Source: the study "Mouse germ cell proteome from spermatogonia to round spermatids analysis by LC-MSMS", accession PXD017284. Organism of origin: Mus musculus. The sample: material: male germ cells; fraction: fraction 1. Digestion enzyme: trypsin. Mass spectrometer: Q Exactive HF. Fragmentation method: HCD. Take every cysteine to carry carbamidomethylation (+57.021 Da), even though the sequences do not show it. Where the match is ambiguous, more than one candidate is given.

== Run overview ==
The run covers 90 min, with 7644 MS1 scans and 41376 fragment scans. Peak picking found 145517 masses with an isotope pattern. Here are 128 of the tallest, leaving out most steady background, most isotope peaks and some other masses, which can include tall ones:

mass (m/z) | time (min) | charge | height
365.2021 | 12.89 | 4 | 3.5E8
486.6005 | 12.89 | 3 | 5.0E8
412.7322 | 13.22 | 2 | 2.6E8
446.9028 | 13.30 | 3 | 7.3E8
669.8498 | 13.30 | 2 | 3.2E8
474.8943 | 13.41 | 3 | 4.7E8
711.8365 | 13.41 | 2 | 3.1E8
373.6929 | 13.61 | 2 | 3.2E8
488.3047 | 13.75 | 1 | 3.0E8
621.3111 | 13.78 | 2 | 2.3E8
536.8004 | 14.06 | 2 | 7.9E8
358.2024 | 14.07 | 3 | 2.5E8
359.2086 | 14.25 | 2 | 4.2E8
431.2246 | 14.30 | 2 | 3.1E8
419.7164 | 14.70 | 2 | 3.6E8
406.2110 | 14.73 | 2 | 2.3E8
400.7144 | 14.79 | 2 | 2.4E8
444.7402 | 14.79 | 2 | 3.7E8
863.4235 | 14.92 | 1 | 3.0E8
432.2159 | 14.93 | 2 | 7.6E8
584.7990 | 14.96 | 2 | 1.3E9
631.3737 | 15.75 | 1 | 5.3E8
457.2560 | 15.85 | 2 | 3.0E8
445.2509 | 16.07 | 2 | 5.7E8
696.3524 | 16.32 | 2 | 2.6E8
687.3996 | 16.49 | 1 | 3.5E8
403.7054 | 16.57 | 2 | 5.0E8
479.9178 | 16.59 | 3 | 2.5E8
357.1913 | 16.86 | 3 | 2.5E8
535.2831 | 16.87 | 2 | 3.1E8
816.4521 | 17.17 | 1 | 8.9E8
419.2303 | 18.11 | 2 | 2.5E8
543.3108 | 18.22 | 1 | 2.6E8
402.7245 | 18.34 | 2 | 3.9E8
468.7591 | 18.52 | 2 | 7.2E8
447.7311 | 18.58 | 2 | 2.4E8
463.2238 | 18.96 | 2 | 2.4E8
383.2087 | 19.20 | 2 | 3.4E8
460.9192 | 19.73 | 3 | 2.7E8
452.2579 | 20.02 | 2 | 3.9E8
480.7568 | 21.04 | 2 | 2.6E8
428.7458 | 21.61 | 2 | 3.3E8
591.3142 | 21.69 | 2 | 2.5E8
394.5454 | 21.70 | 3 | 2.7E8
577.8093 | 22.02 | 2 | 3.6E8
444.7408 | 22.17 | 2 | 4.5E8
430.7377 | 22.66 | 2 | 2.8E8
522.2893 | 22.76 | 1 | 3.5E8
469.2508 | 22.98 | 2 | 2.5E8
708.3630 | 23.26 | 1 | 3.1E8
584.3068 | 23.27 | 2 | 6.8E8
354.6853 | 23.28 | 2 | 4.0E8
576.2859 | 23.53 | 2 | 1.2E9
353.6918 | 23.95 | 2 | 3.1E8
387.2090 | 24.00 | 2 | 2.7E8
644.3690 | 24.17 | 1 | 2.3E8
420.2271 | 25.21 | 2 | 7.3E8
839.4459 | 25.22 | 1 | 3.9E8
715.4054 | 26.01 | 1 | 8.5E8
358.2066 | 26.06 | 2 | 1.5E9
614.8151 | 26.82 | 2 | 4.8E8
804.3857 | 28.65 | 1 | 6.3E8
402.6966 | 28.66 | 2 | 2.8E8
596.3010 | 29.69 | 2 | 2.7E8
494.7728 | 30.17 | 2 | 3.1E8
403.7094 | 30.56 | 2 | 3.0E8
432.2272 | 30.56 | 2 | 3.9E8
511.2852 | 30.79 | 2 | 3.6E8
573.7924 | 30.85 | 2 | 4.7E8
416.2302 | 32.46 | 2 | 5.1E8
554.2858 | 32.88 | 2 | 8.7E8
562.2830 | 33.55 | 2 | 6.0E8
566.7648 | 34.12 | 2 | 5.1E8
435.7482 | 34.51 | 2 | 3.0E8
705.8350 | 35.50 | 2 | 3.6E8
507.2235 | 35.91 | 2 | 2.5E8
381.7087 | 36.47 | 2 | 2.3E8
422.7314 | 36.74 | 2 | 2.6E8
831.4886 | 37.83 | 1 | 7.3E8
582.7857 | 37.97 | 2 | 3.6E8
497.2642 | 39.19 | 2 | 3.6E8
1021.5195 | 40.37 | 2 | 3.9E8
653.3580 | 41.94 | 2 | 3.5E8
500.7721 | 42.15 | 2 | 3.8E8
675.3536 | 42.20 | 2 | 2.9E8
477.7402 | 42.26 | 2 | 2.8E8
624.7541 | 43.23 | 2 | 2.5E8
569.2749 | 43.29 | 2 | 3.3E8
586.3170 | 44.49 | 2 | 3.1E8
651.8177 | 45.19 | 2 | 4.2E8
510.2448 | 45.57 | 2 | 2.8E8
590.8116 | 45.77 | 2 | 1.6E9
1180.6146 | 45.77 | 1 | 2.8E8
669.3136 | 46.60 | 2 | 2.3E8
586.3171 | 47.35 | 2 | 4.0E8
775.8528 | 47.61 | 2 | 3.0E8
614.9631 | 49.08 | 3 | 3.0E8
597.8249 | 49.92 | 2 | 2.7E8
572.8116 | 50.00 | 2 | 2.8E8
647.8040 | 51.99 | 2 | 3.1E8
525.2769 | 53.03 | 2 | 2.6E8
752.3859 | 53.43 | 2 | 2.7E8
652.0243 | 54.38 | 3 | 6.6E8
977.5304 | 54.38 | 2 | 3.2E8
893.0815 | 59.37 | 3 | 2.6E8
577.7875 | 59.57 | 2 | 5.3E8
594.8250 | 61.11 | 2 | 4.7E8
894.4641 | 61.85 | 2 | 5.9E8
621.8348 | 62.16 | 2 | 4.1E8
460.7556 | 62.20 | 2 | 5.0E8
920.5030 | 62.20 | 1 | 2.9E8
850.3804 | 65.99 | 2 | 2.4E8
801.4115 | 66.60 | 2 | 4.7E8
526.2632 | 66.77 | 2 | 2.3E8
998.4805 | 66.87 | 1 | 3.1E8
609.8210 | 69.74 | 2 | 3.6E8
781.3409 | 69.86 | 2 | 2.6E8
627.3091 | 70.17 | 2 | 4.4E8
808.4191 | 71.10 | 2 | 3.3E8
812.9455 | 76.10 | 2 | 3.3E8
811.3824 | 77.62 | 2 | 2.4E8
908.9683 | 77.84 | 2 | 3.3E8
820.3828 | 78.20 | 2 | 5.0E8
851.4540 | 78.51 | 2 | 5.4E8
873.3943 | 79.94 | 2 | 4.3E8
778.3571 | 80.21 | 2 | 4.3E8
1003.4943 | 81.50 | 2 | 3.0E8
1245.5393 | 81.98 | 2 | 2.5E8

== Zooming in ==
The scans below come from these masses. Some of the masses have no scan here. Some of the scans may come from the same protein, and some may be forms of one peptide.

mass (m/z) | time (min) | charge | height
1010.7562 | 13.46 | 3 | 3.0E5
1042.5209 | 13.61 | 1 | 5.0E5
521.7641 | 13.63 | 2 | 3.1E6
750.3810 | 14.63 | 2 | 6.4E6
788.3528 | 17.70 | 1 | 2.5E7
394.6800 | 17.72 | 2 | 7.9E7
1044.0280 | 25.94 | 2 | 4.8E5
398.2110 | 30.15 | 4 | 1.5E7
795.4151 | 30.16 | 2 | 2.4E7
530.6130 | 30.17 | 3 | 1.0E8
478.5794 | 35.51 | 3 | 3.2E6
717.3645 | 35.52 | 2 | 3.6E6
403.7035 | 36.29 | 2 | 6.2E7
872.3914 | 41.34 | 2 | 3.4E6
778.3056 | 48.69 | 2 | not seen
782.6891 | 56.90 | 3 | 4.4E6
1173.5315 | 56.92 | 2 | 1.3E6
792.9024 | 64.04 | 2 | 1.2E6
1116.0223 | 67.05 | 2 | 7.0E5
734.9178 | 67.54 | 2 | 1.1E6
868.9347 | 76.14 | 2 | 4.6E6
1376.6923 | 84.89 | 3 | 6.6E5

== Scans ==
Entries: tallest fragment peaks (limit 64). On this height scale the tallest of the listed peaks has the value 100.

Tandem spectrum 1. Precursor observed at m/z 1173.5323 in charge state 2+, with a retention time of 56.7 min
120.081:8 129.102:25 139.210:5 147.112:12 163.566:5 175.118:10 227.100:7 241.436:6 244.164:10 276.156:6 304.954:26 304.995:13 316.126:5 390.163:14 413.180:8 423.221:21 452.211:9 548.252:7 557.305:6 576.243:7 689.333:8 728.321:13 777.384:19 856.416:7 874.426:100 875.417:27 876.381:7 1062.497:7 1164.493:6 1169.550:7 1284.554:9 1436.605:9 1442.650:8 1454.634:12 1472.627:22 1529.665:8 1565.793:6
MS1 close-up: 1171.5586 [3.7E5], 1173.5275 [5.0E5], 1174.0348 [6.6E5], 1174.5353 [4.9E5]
Sequence: YPEWLQSHQDSTPPEQFEK (99%)
From: Peroxisomal biogenesis factor 19 (Pex19, Q8VCI5)
Marked peaks:
  120.081 immonium F
  129.102 y1-H2O+
  147.112 y1+
  227.100 internal-PE
  276.156 y2+
  316.126 internal-EW
  390.163 b3+
  413.180 internal-PEW
  423.221 y3+
  452.211 internal-PPEQ
  576.243 b4+
  689.333 b5+
  728.321 b12-NH3++
  777.384 y6+
  856.416 y7-H2O+
  874.426 y7+
  1062.497 y9+
  1169.550 b9+
  1284.554 b10+
  1442.650 y12+
  1454.634 b12-H2O+
  1472.627 b12+
  1529.665 y13+

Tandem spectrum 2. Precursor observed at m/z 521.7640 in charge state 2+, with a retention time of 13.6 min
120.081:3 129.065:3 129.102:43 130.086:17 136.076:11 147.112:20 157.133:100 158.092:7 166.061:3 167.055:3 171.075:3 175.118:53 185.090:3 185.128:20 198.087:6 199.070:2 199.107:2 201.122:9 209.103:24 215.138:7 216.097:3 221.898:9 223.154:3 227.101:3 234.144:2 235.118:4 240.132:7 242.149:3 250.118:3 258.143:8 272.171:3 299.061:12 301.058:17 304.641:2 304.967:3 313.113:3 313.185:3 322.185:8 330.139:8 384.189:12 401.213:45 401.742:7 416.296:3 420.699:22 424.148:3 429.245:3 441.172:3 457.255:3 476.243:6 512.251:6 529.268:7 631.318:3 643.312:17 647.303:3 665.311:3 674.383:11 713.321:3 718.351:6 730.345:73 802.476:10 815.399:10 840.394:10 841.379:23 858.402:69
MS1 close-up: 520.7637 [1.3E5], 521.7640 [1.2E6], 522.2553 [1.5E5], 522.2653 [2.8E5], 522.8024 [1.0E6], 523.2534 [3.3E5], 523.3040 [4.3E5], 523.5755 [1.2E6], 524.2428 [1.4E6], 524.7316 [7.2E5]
Sequence: AIQSNQPER (99%)
From: DnaJ homolog subfamily B member 12 (Dnajb12, Q9QYI4)
Marked peaks:
  157.133 a2+
  158.092 y1-NH3+
  175.118 y1+
  185.128 b2+
  198.087 internal-QS-H2O
  199.107 internal-PE-CO
  216.097 internal-QS
  227.101 internal-PE
  242.149 internal-IQ
  313.185 b3+
  330.139 internal-QSN
  384.189 y3-NH3+
  401.213 y3+
  420.699 y7-H2O++
  529.268 y4+
  643.312 y5+
  713.321 y6-NH3+
  730.345 y6+
  840.394 y7-H2O+
  841.379 y7-NH3+
  858.402 y7+

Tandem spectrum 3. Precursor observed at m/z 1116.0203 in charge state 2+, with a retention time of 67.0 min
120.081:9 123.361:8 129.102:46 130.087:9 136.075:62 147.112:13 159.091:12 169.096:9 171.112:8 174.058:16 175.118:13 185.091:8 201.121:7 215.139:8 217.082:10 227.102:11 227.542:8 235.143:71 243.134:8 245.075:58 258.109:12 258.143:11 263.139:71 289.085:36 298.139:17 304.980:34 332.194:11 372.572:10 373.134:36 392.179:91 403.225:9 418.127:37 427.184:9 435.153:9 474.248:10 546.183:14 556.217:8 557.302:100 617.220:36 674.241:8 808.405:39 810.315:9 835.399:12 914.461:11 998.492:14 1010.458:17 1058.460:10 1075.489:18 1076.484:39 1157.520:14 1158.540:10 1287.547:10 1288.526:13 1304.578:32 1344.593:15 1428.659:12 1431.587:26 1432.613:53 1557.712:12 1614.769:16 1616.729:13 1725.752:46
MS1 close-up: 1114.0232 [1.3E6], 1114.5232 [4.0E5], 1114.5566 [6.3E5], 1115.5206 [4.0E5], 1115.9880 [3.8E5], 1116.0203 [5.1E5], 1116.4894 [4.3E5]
Sequence: YVELPAEEESTFSSATDLNK isolated at M+1 (80%) / anything else (20%)
From: Histone-lysine N-methyltransferase 2C (Kmt2c, Q8BRH4), if the peptide is right
Marked peaks:
  120.081 immonium F
  129.102 y1-H2O+
  130.087 y1-NH3+
  136.075 immonium Y
  147.112 y1+
  235.143 a2+
  263.139 b2+
  298.139 internal-PAE
  392.179 b3+
  835.399 y8+
  1428.659 y13+
  1557.712 y14+
  1725.752 y16+

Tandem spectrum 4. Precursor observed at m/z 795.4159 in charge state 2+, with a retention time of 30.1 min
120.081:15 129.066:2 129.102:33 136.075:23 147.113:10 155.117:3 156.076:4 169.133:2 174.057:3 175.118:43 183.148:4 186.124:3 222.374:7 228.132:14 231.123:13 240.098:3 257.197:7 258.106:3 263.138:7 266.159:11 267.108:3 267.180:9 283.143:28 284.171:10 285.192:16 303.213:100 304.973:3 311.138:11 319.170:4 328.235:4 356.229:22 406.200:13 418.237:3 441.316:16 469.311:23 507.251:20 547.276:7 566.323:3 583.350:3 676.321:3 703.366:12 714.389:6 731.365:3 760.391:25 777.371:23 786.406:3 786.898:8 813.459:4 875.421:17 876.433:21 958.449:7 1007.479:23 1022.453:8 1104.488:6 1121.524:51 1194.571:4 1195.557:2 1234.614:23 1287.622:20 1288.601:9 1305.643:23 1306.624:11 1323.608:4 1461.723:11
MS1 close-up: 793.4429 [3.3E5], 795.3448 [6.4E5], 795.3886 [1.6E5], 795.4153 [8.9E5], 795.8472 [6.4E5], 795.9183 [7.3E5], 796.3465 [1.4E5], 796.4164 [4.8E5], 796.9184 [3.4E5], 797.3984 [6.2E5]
Sequence: KGVAINMVTEEDKR (99%)
From: Eukaryotic initiation factor 4A-I (Eif4a1, P60843)
Marked peaks:
  175.118 y1+
  186.124 b2+
  228.132 internal-IN
  257.197 a3+
  267.180 b3-H2O+
  285.192 b3+
  303.213 y2+
  328.235 a4+
  356.229 b4+
  418.237 y3+
  441.316 a5+
  469.311 b5+
  547.276 y4+
  566.323 b6-NH3+
  583.350 b6+
  676.321 y5+
  714.389 b7+
  731.365 y13++
  777.371 y6+
  786.406 precursor-H2O++
  786.898 precursor-NH3++
  813.459 b8+
  876.433 y7+
  1007.479 y8+
  1104.488 y9-NH3+
  1121.524 y9+
  1234.614 y10+
  1287.622 b12+
  1288.601 y11-NH3+
  1305.643 y11+
  1461.723 y13+

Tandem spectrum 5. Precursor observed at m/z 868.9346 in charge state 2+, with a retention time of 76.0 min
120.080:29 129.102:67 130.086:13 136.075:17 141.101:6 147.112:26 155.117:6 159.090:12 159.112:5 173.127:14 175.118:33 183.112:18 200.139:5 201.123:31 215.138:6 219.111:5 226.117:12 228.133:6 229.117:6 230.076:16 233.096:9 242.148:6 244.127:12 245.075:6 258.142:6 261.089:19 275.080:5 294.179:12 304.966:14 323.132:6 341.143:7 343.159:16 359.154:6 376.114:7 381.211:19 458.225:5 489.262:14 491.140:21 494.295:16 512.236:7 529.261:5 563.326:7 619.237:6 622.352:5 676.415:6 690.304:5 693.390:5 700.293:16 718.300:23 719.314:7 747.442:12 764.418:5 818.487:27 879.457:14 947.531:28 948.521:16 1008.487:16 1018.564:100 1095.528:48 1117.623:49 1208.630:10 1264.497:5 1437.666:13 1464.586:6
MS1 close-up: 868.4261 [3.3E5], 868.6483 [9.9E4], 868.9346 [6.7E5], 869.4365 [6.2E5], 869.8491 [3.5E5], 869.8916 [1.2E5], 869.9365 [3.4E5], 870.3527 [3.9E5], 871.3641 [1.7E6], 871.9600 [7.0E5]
Sequence: LSVDNLSEDAAQLSFK (99%)
From: Histone-lysine N-methyltransferase 2C (Kmt2c, Q8BRH4)
Marked peaks:
  120.080 immonium F
  129.102 y1-H2O+
  130.086 y1-NH3+
  147.112 y1+
  173.127 a2+
  183.112 b2-H2O+
  201.123 b2+
  294.179 y2+
  343.159 internal-DNL
  381.211 y3+
  494.295 y4+
  512.236 b5-NH3+
  529.261 b5+
  622.352 y5+
  693.390 y6+
  764.418 y7+
  879.457 y8+
  1008.487 y9+
  1095.528 y10+
  1208.630 y11+
  1437.666 y13+

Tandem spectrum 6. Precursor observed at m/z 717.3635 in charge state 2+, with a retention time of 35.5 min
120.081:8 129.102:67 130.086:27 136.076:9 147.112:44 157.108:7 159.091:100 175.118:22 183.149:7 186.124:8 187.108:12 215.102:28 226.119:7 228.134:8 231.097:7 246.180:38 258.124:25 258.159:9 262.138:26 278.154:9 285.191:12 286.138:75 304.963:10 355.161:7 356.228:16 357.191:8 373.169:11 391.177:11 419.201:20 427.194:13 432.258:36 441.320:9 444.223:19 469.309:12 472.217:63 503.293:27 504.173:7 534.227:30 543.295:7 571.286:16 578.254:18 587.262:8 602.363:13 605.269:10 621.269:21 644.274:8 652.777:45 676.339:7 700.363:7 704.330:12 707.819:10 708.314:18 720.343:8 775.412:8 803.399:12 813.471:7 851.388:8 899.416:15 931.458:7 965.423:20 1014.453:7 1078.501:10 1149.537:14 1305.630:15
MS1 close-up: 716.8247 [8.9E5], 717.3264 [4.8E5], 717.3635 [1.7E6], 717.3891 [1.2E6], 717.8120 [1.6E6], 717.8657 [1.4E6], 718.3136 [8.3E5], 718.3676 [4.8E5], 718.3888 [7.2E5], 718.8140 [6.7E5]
Against scan 4, the neutral mass is about 156.10 Da lighter. The peaks in common include scan 4's b2+, b3+, b4+, b5+ and b8+. Shifted by that mass: scan 4's y2+ to 147.112 (y1+ here), y3+ to 262.138 (y2+ here), y4+ to 391.177 (y3+ here), y6+ to 621.269 (y5+ here), y7+ to 720.343 (y6+ here).
Sequence: KGVAINMVTEEDK (99%)
From: Eukaryotic initiation factor 4A-I (Eif4a1, P60843)
Marked peaks:
  129.102 y1-H2O+
  130.086 y1-NH3+
  147.112 y1+
  186.124 b2+
  228.134 internal-GVA
  262.138 y2+
  285.191 b3+
  356.228 b4+
  373.169 y3-H2O+
  391.177 y3+
  441.320 a5+
  469.309 b5+
  621.269 y5+
  720.343 y6+
  813.471 b8+
  851.388 y7+
  965.423 y8+
  1078.501 y9+
  1149.537 y10+
  1305.630 y12+

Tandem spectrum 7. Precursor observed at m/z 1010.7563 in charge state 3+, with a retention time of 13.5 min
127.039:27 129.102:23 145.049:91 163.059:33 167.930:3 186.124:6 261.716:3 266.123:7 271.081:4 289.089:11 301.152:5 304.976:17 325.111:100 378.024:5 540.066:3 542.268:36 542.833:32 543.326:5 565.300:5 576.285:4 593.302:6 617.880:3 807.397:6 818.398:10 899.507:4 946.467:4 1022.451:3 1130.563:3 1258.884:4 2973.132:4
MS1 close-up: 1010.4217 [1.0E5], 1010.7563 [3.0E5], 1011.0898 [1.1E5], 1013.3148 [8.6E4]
Sequence: none found

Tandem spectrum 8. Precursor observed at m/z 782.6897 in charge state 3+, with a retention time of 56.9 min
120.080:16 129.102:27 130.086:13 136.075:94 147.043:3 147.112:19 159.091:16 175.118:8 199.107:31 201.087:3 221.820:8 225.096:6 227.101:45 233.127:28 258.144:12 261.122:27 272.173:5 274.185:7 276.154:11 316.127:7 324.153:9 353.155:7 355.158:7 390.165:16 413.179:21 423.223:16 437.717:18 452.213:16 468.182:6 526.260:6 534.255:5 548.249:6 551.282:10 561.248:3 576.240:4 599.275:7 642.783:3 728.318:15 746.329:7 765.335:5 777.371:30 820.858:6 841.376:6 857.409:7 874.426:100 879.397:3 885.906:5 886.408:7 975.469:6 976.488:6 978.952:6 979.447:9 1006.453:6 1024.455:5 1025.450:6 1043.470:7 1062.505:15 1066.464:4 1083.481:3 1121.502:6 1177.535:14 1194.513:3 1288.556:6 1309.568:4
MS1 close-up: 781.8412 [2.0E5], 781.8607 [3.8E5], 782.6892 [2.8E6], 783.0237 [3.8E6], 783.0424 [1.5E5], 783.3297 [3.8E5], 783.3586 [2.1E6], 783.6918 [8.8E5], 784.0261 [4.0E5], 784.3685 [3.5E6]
The same neutral mass as scan 1, at another charge and at about the same time. Recurring here: scan 1's b3+, b4+, y1+, y2+, y3+, y6+, y7+ and y9+.
Sequence: YPEWLQSHQDSTPPEQFEK (99%)
From: Peroxisomal biogenesis factor 19 (Pex19, Q8VCI5)
Marked peaks:
  120.080 immonium F
  129.102 y1-H2O+
  130.086 y1-NH3+
  136.075 immonium Y
  147.112 y1+
  159.091 immonium W
  199.107 internal-TP
  225.096 internal-SH
  227.101 internal-PE
  233.127 a2+
  258.144 y2-H2O+
  261.122 b2+
  276.154 y2+
  316.127 internal-EW
  324.153 internal-PPE
  353.155 internal-QSH
  355.158 internal-PEQ
  390.165 b3+
  413.179 internal-PEW
  423.223 y3+
  437.717 y7++
  452.213 internal-PPEQ
  468.182 internal-SHQD
  526.260 internal-PEWL
  534.255 y4-NH3+
  548.249 a4+
  551.282 y4+
  576.240 b4+
  599.275 internal-PPEQF
  642.783 b10++
  728.318 b12-NH3++
  765.335 y13++
  777.371 y6+
  820.858 y14-NH3++
  857.409 y7-NH3+
  874.426 y7+
  885.906 y15++
  886.408 b7-H2O+
  975.469 y8+
  978.952 y16++
  979.447 y16++ iso1
  1024.455 b8-NH3+
  1025.450 b8-NH3+ iso1
  1043.470 y17++
  1062.505 y9+
  1083.481 y18-NH3++
  1177.535 y10+
  1288.556 y11-NH3+

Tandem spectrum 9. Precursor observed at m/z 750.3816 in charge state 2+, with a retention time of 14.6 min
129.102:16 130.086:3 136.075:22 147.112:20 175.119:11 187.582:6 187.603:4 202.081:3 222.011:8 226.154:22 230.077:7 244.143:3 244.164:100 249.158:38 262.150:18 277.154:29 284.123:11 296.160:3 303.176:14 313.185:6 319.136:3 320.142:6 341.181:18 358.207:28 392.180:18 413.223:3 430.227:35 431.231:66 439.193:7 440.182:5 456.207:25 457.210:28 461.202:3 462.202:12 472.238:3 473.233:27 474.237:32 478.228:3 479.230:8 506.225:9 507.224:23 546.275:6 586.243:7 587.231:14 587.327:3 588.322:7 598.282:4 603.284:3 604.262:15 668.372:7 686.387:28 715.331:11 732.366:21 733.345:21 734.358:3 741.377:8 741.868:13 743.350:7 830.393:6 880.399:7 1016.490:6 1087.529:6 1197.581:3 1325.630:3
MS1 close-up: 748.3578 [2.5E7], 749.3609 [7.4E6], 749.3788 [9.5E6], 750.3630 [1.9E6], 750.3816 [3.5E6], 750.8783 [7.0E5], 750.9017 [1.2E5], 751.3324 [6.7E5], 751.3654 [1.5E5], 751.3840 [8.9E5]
Sequence: unknown

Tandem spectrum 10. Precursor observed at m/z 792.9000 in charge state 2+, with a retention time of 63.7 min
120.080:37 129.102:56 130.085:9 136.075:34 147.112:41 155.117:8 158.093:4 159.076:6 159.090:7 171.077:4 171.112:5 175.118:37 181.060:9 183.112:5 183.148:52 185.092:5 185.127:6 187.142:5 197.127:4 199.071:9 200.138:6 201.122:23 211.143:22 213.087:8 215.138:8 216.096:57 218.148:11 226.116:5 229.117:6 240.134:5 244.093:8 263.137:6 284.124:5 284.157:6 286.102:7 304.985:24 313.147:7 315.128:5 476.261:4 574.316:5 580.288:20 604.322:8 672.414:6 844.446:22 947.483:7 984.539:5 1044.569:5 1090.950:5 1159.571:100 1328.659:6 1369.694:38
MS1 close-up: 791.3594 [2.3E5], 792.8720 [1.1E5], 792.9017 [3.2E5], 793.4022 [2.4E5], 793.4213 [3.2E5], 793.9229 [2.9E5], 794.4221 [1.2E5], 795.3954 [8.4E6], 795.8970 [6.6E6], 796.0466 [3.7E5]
Sequence: SQPLPDETIQLMGR (99%)
From: L-seryl-tRNA(Sec) kinase (Pstk, Q8BP74)
Marked peaks:
  158.093 y1-NH3+
  175.118 y1+
  199.071 b2-NH3+
  216.096 b2+
  313.147 b3+
  476.261 y4+
  580.288 y10++
  604.322 y5+
  947.483 y8+
  1159.571 y10+
  1369.694 y12+

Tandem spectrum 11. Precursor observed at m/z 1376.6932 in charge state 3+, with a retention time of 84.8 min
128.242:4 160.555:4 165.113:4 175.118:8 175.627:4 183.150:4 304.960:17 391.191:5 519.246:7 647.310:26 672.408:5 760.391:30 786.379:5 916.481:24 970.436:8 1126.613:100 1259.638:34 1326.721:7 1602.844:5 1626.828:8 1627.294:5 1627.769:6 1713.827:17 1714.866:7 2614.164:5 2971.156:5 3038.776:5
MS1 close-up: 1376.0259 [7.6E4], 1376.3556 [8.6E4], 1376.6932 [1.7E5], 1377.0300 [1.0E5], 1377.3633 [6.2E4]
Sequence: IKEEPVSDITFPVSEELEADLASGDQSLPIGVLGAQSER isolated at M+2 (90%)
From: STAGA complex 65 subunit gamma (Supt7l, Q9CZV5)
Marked peaks:
  175.118 y1+
  391.191 y3+
  519.246 y4+
  647.310 y6+
  760.391 y7+
  916.481 y9+
  1126.613 y11+
  1259.638 b11+
  1326.721 y13+
  1626.828 y16+

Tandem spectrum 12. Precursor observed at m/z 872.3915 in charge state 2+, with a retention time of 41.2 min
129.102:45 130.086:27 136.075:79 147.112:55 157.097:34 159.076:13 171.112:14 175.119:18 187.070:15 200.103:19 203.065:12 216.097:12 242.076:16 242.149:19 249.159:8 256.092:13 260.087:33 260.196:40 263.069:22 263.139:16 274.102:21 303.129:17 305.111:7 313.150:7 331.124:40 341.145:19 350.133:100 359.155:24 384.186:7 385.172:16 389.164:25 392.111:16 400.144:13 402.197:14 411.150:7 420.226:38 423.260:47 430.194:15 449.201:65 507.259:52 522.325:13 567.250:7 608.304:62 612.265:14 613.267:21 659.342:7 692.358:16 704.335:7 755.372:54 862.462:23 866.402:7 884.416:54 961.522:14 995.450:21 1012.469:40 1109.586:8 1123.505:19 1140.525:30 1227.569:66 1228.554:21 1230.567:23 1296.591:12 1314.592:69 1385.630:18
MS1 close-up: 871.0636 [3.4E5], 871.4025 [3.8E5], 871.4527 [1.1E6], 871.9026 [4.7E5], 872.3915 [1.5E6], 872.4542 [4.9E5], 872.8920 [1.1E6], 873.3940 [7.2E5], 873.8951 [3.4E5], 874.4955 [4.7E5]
Sequence: VGSDASSQQEFTSCLK (99%)
From: Peroxisomal biogenesis factor 19 (Pex19, Q8VCI5)
Marked peaks:
  129.102 a2+
  130.086 y1-NH3+
  147.112 y1+
  157.097 b2+
  159.076 internal-AS
  187.070 internal-DA
  203.065 internal-SD
  216.097 internal-SQ
  242.076 internal-GSD-H2O
  256.092 internal-SDA-H2O
  260.087 internal-GSD
  260.196 y2+
  274.102 internal-SDA
  303.129 internal-SSQ
  331.124 internal-GSDA
  341.145 b4-H2O+
  359.155 b4+
  402.197 a5+
  420.226 y3+
  430.194 b5+
  507.259 y4+
  608.304 y5+
  755.372 y6+
  866.402 y7-H2O+
  884.416 y7+
  995.450 y8-NH3+
  1012.469 y8+
  1123.505 y9-NH3+
  1140.525 y9+
  1227.569 y10+
  1296.591 y11-H2O+
  1314.592 y11+
  1385.630 y12+

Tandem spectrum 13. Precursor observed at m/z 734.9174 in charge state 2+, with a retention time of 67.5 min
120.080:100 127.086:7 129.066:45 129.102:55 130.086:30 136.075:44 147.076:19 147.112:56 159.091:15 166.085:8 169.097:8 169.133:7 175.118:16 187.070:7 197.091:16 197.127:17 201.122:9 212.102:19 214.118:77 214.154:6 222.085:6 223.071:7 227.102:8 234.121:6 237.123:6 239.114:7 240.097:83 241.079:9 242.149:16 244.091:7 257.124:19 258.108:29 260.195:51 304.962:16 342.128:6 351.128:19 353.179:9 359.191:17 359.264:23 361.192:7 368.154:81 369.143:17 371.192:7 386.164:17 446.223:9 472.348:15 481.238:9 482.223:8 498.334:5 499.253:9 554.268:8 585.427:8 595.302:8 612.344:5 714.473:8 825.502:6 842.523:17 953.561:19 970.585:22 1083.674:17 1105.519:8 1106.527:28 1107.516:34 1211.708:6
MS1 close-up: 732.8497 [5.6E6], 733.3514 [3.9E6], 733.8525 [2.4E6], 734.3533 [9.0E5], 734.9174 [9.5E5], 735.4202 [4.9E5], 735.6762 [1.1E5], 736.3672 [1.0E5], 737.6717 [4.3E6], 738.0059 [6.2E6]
Sequence: EQQLQQELLVLK (99%)
From: Histone deacetylase 5 (Hdac5, Q9Z2V6)
Marked peaks:
  129.102 y1-H2O+
  130.086 y1-NH3+
  147.112 y1+
  214.154 internal-QL-CO
  240.097 b2-H2O+
  241.079 b2-NH3+
  242.149 internal-QL
  257.124 internal-QQ
  258.108 b2+
  260.195 y2+
  353.179 internal-QEL-H2O
  359.264 y3+
  368.154 b3-H2O+
  369.143 b3-NH3+
  371.192 internal-QEL
  386.164 b3+
  472.348 y4+
  481.238 b4-H2O+
  482.223 b4-NH3+
  499.253 b4+
  585.427 y5+
  714.473 y6+
  825.502 y7-NH3+
  842.523 y7+
  953.561 y8-NH3+
  970.585 y8+
  1083.674 y9+

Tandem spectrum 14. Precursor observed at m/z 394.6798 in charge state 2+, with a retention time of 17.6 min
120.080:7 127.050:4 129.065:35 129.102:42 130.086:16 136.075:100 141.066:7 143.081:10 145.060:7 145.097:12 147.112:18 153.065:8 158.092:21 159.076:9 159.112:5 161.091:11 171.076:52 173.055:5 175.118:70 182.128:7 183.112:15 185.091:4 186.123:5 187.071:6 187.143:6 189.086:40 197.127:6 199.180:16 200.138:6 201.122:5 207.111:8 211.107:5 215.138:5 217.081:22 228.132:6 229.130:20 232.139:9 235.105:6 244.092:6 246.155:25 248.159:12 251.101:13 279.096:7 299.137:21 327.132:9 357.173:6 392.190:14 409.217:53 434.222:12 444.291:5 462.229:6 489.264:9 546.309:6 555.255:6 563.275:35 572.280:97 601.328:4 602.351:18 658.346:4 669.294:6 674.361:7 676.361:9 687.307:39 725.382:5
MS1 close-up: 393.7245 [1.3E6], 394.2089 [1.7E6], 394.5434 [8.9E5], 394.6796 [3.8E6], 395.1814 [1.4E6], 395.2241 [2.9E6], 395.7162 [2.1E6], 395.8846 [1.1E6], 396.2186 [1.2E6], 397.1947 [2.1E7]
Sequence: TDDPQGR (95%)
From: a variant or close relative of DNA damage-binding protein 1 (Ddb1, Q3U1J4)
Marked peaks:
  158.092 y1-NH3+
  175.118 y1+
  189.086 a2+
  217.081 b2+
  229.130 y4++
  232.139 y2+
  555.255 y5-NH3+
  572.280 y5+
  669.294 y6-H2O+
  687.307 y6+

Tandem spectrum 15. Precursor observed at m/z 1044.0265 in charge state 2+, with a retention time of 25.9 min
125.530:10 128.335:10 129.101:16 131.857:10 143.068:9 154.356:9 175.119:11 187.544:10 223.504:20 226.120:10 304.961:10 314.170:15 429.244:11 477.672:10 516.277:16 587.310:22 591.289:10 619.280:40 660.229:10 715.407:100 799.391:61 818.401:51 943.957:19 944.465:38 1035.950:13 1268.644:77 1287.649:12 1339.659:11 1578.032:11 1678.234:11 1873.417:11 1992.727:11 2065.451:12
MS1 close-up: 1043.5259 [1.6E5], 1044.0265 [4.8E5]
Sequence: AKPSPEHAPTISAPDASGPQK isolated at M+1 (90%)
From: Peroxisomal biogenesis factor 19 (Pex19, Q8VCI5)
Marked peaks:
  129.101 y1-H2O+
  429.244 y4+
  516.277 y5+
  587.310 y6+
  619.280 internal-PSPEHA
  799.391 y8+
  818.401 b8+
  943.957 y19++
  944.465 y19++ iso1
  1268.644 y13+
  1287.649 b13+
  1339.659 y14+

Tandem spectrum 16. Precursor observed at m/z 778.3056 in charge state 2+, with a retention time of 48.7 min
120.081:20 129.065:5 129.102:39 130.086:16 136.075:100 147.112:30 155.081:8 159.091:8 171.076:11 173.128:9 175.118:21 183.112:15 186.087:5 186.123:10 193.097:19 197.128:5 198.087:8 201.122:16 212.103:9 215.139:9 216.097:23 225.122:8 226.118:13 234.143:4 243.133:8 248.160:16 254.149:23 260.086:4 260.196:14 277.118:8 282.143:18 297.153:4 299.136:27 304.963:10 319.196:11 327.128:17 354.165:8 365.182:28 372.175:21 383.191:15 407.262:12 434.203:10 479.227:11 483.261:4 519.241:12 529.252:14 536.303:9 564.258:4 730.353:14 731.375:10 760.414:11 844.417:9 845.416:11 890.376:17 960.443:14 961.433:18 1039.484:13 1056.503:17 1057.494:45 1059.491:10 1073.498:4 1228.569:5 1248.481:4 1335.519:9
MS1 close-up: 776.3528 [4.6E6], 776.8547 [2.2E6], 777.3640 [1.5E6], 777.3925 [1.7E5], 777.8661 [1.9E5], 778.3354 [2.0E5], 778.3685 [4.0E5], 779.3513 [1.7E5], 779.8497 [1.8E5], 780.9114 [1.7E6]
Sequence: GYSGDDACSFSSFR (85%) / anything else (15%)
From: Dedicator of cytokinesis protein 6 (Dock6, Q8VDR9)
Marked peaks:
  120.081 immonium F
  136.075 immonium Y
  175.118 y1+
  193.097 a2+
  260.086 internal-SGD
  479.227 y4-NH3+
  730.353 y6+
  890.376 y7+
  961.433 y8+
  1248.481 y11+
  1335.519 y12+

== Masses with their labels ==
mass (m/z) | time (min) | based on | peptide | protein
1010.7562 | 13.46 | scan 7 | no label | -
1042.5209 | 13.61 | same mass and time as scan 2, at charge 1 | AIQSNQPER | Dnajb12
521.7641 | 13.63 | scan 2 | AIQSNQPER | Dnajb12
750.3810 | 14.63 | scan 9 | no label | -
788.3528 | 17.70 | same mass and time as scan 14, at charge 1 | TDDPQGR | a variant or close relative of Ddb1
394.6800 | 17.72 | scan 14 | TDDPQGR | a variant or close relative of Ddb1
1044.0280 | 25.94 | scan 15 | AKPSPEHAPTISAPDASGPQK isolated at M+1 | Pex19
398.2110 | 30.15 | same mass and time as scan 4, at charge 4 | KGVAINMVTEEDKR | Eif4a1
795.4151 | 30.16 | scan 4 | KGVAINMVTEEDKR | Eif4a1
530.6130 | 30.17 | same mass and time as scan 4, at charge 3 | KGVAINMVTEEDKR | Eif4a1
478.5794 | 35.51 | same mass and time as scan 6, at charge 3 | KGVAINMVTEEDK | Eif4a1
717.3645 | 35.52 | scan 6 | KGVAINMVTEEDK | Eif4a1
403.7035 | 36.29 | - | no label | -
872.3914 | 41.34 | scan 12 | VGSDASSQQEFTSCLK | Pex19
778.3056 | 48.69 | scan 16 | GYSGDDACSFSSFR | Dock6
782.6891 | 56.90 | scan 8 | YPEWLQSHQDSTPPEQFEK | Pex19
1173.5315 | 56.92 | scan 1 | YPEWLQSHQDSTPPEQFEK | Pex19
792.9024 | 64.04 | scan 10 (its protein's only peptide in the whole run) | SQPLPDETIQLMGR | Pstk (rests on one peptide)
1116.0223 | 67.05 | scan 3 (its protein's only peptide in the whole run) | YVELPAEEESTFSSATDLNK isolated at M+1 (uncertain) | Kmt2c, if the peptide is right (rests on one peptide)
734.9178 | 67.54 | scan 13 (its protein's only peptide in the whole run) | EQQLQQELLVLK | Hdac5 (rests on one peptide)
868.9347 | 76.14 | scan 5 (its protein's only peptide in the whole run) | LSVDNLSEDAAQLSFK | Kmt2c (rests on one peptide)
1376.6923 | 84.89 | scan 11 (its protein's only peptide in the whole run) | IKEEPVSDITFPVSEELEADLASGDQSLPIGVLGAQSER isolated at M+2 | Supt7l (rests on one peptide)

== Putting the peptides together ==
- Scans 1, 8, 12 and 15: 3 peptides of Peroxisomal biogenesis factor 19 (Pex19, Q8VCI5). These scans cover residues 32-52, 115-130 and 199-217 of its 299 residues.
- Scans 4 and 6: 2 peptides of Eukaryotic initiation factor 4A-I (Eif4a1, P60843). These scans cover residues 369-382 of its 406 residues.